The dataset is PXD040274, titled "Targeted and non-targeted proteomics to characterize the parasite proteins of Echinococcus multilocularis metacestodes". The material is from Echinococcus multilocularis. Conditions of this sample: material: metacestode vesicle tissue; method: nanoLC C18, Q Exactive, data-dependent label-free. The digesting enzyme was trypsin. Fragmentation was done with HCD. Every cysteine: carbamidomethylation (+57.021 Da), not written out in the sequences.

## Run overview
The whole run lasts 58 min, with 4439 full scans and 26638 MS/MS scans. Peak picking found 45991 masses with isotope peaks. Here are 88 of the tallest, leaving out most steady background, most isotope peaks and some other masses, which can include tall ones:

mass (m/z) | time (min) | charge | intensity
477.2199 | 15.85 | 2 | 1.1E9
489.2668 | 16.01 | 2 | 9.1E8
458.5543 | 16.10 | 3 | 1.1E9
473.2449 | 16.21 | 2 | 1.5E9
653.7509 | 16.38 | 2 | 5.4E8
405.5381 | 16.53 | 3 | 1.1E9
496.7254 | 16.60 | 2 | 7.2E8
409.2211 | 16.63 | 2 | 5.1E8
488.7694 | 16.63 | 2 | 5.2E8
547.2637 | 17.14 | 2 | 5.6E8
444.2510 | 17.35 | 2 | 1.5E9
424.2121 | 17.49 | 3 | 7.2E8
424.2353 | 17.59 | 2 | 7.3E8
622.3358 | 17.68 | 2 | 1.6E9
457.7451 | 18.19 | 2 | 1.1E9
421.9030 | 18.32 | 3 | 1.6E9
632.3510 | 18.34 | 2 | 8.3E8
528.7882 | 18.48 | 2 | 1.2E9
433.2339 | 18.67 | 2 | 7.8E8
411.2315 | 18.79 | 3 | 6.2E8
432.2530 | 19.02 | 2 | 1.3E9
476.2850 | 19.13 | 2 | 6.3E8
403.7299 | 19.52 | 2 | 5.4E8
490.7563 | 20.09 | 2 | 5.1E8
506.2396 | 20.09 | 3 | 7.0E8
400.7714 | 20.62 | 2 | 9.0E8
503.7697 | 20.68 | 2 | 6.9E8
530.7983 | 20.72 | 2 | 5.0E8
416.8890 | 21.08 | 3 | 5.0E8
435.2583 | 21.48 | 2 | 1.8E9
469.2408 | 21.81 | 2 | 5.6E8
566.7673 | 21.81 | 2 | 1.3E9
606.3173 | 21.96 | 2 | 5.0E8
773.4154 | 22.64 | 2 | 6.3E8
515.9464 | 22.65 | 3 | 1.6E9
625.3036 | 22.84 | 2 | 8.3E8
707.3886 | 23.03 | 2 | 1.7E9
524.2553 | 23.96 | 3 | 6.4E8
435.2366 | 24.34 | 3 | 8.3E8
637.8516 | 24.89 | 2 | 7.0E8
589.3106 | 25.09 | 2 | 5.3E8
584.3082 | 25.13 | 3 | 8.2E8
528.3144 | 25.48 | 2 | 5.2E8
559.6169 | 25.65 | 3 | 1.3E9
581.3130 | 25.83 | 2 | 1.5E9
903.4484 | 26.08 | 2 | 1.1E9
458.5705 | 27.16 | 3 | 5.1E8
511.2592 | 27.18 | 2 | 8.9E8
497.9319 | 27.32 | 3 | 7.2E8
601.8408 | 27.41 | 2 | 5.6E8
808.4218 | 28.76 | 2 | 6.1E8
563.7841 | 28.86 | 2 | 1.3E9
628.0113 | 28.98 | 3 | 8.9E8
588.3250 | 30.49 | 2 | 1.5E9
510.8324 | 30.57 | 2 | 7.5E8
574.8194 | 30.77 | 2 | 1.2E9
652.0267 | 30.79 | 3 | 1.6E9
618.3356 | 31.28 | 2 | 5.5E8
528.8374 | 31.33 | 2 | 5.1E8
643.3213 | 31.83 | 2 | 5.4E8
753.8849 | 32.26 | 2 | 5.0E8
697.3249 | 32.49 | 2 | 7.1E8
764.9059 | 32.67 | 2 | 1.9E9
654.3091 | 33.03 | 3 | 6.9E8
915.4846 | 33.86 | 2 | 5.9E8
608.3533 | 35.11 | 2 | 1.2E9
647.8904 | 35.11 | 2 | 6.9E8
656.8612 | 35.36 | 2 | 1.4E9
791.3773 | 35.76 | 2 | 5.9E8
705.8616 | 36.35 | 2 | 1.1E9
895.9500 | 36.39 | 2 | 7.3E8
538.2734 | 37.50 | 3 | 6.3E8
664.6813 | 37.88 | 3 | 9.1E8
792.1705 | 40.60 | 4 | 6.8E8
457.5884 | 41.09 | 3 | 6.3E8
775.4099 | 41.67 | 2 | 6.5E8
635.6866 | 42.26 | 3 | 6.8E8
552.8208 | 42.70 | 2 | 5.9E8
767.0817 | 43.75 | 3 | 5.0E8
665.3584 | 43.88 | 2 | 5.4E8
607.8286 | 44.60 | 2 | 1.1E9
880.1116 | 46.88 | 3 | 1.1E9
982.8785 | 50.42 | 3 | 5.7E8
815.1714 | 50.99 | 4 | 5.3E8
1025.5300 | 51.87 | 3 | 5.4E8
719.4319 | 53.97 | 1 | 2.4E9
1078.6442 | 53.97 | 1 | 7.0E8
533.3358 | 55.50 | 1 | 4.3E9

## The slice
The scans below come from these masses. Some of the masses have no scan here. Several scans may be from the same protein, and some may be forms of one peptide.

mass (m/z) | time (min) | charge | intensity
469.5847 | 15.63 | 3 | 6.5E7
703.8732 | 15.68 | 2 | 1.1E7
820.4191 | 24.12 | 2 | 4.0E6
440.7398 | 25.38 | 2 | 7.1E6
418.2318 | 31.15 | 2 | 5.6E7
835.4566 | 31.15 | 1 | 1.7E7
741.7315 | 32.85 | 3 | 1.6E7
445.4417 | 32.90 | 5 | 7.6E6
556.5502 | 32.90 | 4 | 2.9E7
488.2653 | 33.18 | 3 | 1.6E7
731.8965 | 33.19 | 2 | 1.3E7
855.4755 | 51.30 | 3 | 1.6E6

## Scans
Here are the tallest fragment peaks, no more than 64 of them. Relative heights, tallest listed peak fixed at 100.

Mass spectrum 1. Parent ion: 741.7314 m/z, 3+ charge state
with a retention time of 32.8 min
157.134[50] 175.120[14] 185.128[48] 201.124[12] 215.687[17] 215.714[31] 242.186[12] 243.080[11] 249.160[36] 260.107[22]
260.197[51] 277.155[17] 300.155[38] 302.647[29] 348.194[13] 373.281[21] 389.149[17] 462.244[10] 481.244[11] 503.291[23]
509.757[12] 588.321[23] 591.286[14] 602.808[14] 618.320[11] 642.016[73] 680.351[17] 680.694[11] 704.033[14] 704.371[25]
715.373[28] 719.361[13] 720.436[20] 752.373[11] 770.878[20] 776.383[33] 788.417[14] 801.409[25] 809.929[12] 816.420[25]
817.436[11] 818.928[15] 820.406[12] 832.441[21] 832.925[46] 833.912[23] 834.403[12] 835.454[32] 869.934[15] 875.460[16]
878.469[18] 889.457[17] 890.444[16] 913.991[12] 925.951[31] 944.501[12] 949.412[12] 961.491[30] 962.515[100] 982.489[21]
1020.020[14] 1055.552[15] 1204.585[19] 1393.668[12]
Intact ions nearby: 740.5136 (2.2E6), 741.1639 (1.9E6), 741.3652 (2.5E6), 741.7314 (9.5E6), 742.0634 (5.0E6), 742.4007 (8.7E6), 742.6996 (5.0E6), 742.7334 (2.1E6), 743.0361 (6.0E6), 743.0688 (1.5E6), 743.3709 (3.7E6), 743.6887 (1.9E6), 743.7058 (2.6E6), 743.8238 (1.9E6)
Best candidate: IADPAHREQLEKDAFEILK - confident, 99%
Identified fragments:
157.134  a2+
185.128  b2+
242.186  y2-H2O+
260.197  y2+
300.155  b3+
373.281  y3+
509.757  b9++
642.016  y16+++
680.351  y17+++
704.033  y18+++
704.371  y18+++ isotope
719.361  int PAHREQ
720.436  y6+
752.373  b13++
809.929  y13++
817.436  y7-H2O+
835.454  y7+
878.469  y14++
890.444  b8+
913.991  y15++
925.951  b16++
962.515  y16++
982.489  b17++
1020.020  y17++
1055.552  y18++

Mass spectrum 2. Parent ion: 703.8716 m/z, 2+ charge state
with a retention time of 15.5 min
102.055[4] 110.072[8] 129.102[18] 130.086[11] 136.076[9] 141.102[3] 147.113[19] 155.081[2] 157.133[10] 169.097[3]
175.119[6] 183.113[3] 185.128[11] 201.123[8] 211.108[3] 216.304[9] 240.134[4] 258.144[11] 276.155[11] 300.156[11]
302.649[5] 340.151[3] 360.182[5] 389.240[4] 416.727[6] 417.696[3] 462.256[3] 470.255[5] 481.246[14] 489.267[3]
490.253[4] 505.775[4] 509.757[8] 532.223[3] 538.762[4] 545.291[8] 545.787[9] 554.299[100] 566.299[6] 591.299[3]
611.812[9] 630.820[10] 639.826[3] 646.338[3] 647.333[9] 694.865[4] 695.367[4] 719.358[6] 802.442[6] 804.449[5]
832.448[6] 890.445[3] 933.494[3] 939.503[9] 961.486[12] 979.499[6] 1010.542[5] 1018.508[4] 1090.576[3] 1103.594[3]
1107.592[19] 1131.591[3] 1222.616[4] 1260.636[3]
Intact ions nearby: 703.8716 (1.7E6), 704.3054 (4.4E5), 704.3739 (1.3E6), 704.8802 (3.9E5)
Compared with scan 1, this peptide measures about 816.44 Da lighter. The peaks in common include scan 1's b2+, b3+, b8+ and b9++. Shifted by that mass, divided by the ion's charge: scan 1's y14++ to 470.255 (y7++ here), y15++ to 505.775 (y8++ here), y16++ to 554.299 (y9++ here), y17++ to 611.812 (y10++ here), y18++ to 647.333 (y11++ here).
Best candidate: IADPAHREQLEK - confident, 99%
Identified fragments:
102.055  E immonium
110.072  H immonium
129.102  y1-H2O+
130.086  y1-NH3+
141.102  int PA-CO
147.113  y1+
157.133  a2+
169.097  int PA
185.128  b2+
258.144  y2-H2O+
276.155  y2+
300.156  b3+
389.240  y3+
462.256  int PAHR
470.255  y7++
505.775  y8++
509.757  b9++
545.291  y9-H2O++
545.787  y9-NH3++
554.299  y9++
566.299  b10++
591.299  int PAHRE
611.812  y10++
630.820  b11++
646.338  y5+
647.333  y11++
694.865  precursor-H2O++
695.367  precursor-NH3++
719.358  int PAHREQ
802.442  y6+
890.445  b8+
939.503  y7+
1010.542  y8+
1018.508  b9+
1103.594  a10+
1107.592  y9+
1131.591  b10+
1222.616  y10+
1260.636  b11+

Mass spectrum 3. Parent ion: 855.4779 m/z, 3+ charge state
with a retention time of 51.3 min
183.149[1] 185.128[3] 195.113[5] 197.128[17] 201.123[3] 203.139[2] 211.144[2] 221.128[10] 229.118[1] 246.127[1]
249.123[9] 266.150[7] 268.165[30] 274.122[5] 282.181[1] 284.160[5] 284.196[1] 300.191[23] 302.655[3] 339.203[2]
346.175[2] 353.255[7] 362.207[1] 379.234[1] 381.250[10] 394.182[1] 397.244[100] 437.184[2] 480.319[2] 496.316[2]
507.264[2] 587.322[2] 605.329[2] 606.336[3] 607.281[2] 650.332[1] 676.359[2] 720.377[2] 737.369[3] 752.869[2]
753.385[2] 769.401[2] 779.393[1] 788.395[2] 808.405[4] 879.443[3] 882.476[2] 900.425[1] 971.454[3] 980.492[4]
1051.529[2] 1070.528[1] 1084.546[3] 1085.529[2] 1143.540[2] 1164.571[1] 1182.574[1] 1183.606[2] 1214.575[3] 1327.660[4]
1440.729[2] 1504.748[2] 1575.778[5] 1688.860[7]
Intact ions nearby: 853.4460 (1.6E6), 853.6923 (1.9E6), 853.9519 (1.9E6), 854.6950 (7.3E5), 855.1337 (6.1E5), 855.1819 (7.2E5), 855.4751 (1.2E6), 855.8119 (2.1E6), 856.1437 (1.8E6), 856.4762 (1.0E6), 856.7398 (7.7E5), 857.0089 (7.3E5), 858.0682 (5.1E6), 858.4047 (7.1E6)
Best candidate: TFLGSVSDYIVHNAAIPVAIVPPAL - probable, 90%
Identified fragments:
183.149  int IP-CO
185.128  y2-H2O+
195.113  int PP
197.128  int PV
203.139  y2+
211.144  int IP
221.128  a2+
249.123  b2+
266.150  int PPA
268.165  int PVA
282.181  y3-H2O+
284.196  int VAI
300.191  y3+
362.207  b3+
379.234  y4-H2O+
381.250  int AIPV
394.182  int HNAA
397.244  y4+
480.319  int PVAIV
496.316  y5+
587.322  b6-H2O+
605.329  b6+
752.869  b14++
779.393  b15-H2O++
788.395  b15++
1504.748  b14+
1575.778  b15+
1688.860  b16+

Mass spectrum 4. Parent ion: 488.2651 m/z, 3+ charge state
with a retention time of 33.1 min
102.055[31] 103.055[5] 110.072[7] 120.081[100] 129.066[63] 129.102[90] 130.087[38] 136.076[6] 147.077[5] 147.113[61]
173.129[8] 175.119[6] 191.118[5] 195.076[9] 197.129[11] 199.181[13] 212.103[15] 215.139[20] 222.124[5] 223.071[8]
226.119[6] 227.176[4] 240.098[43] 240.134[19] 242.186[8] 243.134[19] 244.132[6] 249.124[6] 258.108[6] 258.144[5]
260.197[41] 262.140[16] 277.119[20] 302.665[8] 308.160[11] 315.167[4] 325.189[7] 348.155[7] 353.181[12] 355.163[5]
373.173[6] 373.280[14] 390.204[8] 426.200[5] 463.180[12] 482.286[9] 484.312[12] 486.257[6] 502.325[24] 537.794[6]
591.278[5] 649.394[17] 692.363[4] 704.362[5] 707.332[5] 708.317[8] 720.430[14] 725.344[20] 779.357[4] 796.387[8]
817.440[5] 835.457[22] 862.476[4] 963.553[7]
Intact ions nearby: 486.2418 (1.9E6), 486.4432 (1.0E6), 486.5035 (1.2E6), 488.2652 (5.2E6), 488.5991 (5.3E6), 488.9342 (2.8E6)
Against scan 1, this peptide measures about 760.40 Da lighter. Shared peaks include scan 1's y2+, y3+, y6+ and y7+.
Best candidate: EQLEKDAFEILK - confident, 99%
Identified fragments:
102.055  a1+
120.081  F immonium
129.102  y1-H2O+
130.087  y1-NH3+
147.113  y1+
199.181  int IL-CO
215.139  int LE-CO
227.176  int IL
240.098  b2-H2O+
240.134  int EK-H2O
242.186  y2-H2O+
243.134  int LE
244.132  int KD
249.124  int FE-CO
258.108  b2+
258.144  int EK
260.197  y2+
277.119  int FE
315.167  int KDA
348.155  int AFE
353.181  b3-H2O+
355.163  int EKD-H2O
373.173  int EKD
373.280  y3+
390.204  int FEI
463.180  int DAFE
484.312  y4-H2O+
486.257  int LEKD
502.325  y4+
537.794  y9-H2O++
649.394  y5+
720.430  y6+
725.344  b6-H2O+
796.387  b7-H2O+
817.440  y7-H2O+
835.457  y7+
963.553  y8+

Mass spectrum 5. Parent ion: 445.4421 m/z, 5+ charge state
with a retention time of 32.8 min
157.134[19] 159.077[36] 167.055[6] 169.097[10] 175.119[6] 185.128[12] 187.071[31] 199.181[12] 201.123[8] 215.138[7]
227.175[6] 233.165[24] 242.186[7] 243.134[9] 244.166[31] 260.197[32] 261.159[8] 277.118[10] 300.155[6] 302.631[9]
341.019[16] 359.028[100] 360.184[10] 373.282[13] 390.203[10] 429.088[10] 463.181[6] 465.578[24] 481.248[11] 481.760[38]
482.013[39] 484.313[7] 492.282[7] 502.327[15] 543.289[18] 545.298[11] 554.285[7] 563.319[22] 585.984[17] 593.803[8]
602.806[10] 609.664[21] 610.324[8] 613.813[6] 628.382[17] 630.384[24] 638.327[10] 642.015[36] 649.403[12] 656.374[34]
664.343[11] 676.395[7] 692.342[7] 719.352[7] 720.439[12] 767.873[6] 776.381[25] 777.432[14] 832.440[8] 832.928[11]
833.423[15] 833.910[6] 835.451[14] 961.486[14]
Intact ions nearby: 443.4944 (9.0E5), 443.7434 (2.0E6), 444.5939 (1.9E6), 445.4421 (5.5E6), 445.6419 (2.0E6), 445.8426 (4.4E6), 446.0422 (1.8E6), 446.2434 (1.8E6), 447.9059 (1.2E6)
The same neutral mass as scan 1, at another charge and at about the same time. The peaks in common include that scan's b2+, b3+, y2+, y3+, y7+ and y16+++.
Best candidate: IADPAHREQLEKDAFEILK - confident, 99%
Identified fragments:
157.134  a2+
185.128  b2+
242.186  y2-H2O+
260.197  y2+
300.155  b3+
373.282  y3+
390.203  int FEI
463.181  int DAFE
484.313  y4-H2O+
502.327  y4+
585.984  y14+++
609.664  y15+++
642.015  y16+++
835.451  y7+

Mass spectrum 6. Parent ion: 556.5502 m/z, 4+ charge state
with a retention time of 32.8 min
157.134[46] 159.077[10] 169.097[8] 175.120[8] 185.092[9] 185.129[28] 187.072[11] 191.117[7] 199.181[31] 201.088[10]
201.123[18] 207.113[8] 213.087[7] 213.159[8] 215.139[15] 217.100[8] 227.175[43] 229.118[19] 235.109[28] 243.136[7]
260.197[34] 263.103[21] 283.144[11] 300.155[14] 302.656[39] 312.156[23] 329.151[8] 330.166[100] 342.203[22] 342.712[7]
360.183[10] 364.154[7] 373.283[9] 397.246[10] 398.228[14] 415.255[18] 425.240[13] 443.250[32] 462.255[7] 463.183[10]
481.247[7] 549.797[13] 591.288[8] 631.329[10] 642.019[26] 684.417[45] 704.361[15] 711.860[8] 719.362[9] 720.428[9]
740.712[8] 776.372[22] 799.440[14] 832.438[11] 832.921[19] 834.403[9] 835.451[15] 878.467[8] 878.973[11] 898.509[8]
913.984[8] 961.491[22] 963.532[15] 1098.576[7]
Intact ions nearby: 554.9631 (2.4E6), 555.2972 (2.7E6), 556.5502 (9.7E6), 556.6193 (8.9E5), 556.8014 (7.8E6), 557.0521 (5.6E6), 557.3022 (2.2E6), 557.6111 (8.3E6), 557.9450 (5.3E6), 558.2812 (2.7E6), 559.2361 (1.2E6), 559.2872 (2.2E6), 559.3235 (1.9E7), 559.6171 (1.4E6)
Same neutral mass as scan 1, in a different charge state and at about the same time. Recurring here: scan 1's b3+, y2+, y3+, y6+, y7+, y14++, y15++ and y16+++.
Best candidate: IADPAHREQLEKDAFEILK - confident, 99%
Identified fragments:
157.134  a2+
185.129  b2+
260.197  y2+
300.155  b3+
373.283  y3+
642.019  y16+++
720.428  y6+
835.451  y7+
878.467  y14++
878.973  y14++ isotope
913.984  y15++
963.532  y8+

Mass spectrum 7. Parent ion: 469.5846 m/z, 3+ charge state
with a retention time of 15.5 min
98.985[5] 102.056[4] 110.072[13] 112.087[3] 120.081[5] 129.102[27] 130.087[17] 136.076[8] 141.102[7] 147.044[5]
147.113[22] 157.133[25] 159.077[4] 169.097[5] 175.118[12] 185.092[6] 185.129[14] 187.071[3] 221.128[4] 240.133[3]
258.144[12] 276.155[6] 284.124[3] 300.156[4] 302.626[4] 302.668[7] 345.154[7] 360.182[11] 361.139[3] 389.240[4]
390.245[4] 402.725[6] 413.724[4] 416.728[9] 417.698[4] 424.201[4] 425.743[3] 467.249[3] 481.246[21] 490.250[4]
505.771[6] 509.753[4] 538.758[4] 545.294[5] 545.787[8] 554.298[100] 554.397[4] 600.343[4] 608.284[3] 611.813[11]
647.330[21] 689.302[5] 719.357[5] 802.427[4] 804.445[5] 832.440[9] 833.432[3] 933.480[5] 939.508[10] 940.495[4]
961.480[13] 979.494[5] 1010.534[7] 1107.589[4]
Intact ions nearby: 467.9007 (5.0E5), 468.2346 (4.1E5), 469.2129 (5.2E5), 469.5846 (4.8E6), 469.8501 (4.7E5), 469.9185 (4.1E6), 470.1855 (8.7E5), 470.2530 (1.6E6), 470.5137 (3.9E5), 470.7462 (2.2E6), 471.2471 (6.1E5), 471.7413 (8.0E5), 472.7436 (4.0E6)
Same neutral mass as scan 2, at another charge and at about the same time. The peaks in common include that scan's y3+, y7+, y8+, y8++, y9+, y9++, y10++ and y11++.
Best candidate: IADPAHREQLEK - confident, 99%
Identified fragments:
102.056  E immonium
110.072  H immonium
112.087  R-NH3 immonium
129.102  y1-H2O+
130.087  y1-NH3+
141.102  int PA-CO
147.113  y1+
157.133  a2+
159.077  int AD-CO
169.097  int PA
185.129  b2+
187.071  int AD
258.144  y2-H2O+
276.155  y2+
284.124  int ADP
300.156  b3+
389.240  y3+
505.771  y8++
509.753  b9++
545.294  y9-H2O++
545.787  y9-NH3++
554.298  y9++
611.813  y10++
647.330  y11++
719.357  int PAHREQ
939.508  y7+
1010.534  y8+
1107.589  y9+

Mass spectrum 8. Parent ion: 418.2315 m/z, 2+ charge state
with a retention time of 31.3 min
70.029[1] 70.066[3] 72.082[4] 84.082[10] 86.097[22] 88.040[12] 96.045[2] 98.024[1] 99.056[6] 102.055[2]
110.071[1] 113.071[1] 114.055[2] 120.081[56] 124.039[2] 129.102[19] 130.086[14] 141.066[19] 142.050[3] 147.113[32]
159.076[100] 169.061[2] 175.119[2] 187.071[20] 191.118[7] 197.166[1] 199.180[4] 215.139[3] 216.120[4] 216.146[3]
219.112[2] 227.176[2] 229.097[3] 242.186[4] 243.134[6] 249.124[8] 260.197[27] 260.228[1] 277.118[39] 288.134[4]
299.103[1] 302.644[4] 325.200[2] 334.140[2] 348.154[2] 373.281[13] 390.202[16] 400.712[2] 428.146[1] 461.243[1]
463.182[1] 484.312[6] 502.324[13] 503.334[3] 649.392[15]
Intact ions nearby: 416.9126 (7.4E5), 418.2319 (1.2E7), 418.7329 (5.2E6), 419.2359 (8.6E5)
Relative to scan 4, the neutral mass is about 627.33 Da lighter. Recurring here: scan 4's y1+, y2+, y3+, y4+ and y5+.
Best candidate: DAFEILK - confident, 99%
Identified fragments:
84.082  K-NH3 immonium
86.097  L/I immonium
88.040  a1+
102.055  E immonium
120.081  F immonium
129.102  y1-H2O+
130.086  y1-NH3+
147.113  y1+
159.076  a2+
169.061  b2-H2O+
187.071  b2+
191.118  int AF-CO
199.180  int IL-CO
215.139  int EI-CO
219.112  int AF
227.176  int IL
242.186  y2-H2O+
243.134  int EI
249.124  int FE-CO
260.197  y2+
277.118  int FE
325.200  y5++
334.140  b3+
348.154  int AFE
373.281  y3+
390.202  int FEI
461.243  int AFEI
463.182  b4+
484.312  y4-H2O+
502.324  y4+
649.392  y5+

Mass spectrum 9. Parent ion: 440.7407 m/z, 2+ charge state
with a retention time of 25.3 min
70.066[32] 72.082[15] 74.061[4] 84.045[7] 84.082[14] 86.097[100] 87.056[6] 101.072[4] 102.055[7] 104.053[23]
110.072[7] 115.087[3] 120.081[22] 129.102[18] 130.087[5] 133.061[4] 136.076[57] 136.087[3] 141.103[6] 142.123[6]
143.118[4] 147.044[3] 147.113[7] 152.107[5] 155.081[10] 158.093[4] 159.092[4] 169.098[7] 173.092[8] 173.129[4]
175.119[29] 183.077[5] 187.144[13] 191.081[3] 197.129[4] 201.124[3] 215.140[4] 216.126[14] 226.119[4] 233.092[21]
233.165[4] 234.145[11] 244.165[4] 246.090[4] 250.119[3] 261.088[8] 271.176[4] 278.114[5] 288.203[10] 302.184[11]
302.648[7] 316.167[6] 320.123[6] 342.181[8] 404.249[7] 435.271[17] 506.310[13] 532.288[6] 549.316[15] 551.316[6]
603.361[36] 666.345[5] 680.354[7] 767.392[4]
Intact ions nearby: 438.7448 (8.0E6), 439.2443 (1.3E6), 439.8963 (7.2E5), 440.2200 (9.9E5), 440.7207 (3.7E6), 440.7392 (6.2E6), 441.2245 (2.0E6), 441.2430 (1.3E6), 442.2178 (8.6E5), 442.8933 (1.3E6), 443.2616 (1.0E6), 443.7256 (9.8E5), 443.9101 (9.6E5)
Best candidate: LTDFGLSK - confident, 98%
Identified fragments:
74.061  T immonium
84.082  K-NH3 immonium
86.097  L/I immonium
120.081  F immonium
129.102  y1-H2O+
130.087  y1-NH3+
147.113  y1+
187.144  a2+
197.129  b2-H2O+
215.140  b2+
234.145  y2+
320.123  int DFG
404.249  y4+
551.316  y5+
666.345  y6+
767.392  y7+

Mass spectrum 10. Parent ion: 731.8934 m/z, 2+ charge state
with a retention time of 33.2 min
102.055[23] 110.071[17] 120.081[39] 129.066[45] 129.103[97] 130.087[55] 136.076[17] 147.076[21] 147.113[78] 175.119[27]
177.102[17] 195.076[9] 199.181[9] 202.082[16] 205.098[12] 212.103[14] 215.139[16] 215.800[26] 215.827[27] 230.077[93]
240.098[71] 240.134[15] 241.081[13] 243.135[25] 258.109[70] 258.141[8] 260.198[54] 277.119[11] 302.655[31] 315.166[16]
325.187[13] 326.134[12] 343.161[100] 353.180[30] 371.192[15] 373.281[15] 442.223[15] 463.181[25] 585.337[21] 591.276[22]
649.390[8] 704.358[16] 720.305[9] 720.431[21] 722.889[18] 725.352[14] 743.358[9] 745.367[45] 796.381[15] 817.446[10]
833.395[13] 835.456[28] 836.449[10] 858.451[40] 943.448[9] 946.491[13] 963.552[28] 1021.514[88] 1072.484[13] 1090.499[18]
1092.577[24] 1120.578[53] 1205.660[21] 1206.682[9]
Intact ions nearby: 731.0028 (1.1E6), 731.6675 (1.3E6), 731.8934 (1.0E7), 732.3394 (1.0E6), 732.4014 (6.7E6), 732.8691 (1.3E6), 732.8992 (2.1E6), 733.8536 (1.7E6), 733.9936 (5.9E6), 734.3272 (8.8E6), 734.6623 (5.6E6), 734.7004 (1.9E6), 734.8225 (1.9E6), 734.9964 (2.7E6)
The same neutral mass as scan 4, in a different charge state and at about the same time. The peaks in common include scan 4's b2+, y1+, y2+, y3+, y5+, y6+, y7+ and y8+.
Best candidate: EQLEKDAFEILK - confident, 99%
Identified fragments:
102.055  a1+
120.081  F immonium
129.103  y1-H2O+
130.087  y1-NH3+
147.113  y1+
240.098  b2-H2O+
241.081  b2-NH3+
258.109  b2+
260.198  y2+
315.166  int KDA
353.180  b3-H2O+
371.192  b3+
373.281  y3+
463.181  int DAFE
649.390  y5+
720.431  y6+
722.889  precursor-H2O++
725.352  b6-H2O+
743.358  b6+
796.381  b7-H2O+
817.446  y7-H2O+
835.456  y7+
943.448  b8-H2O+
963.552  y8+
1090.499  b9+

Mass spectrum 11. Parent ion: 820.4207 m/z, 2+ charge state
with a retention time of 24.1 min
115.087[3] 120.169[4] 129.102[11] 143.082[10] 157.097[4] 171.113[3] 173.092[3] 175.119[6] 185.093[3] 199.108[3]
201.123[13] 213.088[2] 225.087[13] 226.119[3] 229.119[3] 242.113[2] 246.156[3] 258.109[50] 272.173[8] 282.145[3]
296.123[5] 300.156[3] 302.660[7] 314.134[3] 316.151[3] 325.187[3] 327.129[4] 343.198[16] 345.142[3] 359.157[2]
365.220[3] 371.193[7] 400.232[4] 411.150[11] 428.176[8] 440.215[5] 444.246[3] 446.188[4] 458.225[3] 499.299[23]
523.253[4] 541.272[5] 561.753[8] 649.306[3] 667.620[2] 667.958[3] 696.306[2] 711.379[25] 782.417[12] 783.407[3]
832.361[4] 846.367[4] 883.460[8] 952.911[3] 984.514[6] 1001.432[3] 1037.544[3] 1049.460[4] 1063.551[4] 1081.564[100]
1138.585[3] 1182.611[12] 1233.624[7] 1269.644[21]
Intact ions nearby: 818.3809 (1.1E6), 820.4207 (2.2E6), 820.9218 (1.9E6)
Best candidate: AADISTPTTAPDVQPR - confident, 99%
Identified fragments:
115.087  a2+
143.082  b2+
171.113  int TP-CO
173.092  int TA
175.119  y1+
185.093  int PD-CO
199.108  int TP
201.123  int IS
213.088  int PD
226.119  int QP
229.119  int DI
258.109  b3+
272.173  y2+
300.156  int ADI
316.151  int DIS
325.187  int VQP
343.198  a4+
371.193  b4+
400.232  y3+
440.215  b5-H2O+
458.225  b5+
499.299  y4+
711.379  y6+
782.417  y7+
883.460  y8+
984.514  y9+
1063.551  y10-H2O+
1081.564  y10+
1182.611  y11+
1269.644  y12+

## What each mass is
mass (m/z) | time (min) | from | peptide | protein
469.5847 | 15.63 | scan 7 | IADPAHREQLEK | Acetyl coenzyme A hydrolase transferase (A0A068YM40)
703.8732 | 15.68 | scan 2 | IADPAHREQLEK | Acetyl coenzyme A hydrolase transferase (A0A068YM40)
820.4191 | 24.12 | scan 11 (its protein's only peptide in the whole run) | AADISTPTTAPDVQPR | Zinc finger protein (A0A068YDE5) (rests on one peptide)
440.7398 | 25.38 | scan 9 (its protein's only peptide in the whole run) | LTDFGLSK | Ribosomal protein S6 kinase (A0A068Y6W8) (rests on one peptide)
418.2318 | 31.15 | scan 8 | DAFEILK | Acetyl coenzyme A hydrolase transferase (A0A068YM40)
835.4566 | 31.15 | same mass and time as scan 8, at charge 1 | DAFEILK | Acetyl coenzyme A hydrolase transferase (A0A068YM40)
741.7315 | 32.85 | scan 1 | IADPAHREQLEKDAFEILK | Acetyl coenzyme A hydrolase transferase (A0A068YM40)
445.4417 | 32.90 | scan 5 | IADPAHREQLEKDAFEILK | Acetyl coenzyme A hydrolase transferase (A0A068YM40)
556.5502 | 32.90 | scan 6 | IADPAHREQLEKDAFEILK | Acetyl coenzyme A hydrolase transferase (A0A068YM40)
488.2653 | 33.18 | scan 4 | EQLEKDAFEILK | Acetyl coenzyme A hydrolase transferase (A0A068YM40)
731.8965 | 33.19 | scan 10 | EQLEKDAFEILK | Acetyl coenzyme A hydrolase transferase (A0A068YM40)
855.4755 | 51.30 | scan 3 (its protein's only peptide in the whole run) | TFLGSVSDYIVHNAAIPVAIVPPAL | Universal stress protein (A0A068Y8K9) (rests on one peptide)

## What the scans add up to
- Scans 1, 2, 4, 5, 6, 7, 8 and 10: 4 peptides of Acetyl coenzyme A hydrolase transferase (EmuJ_001087900, A0A068YM40). These scans cover residues 446-464 of its 506 residues.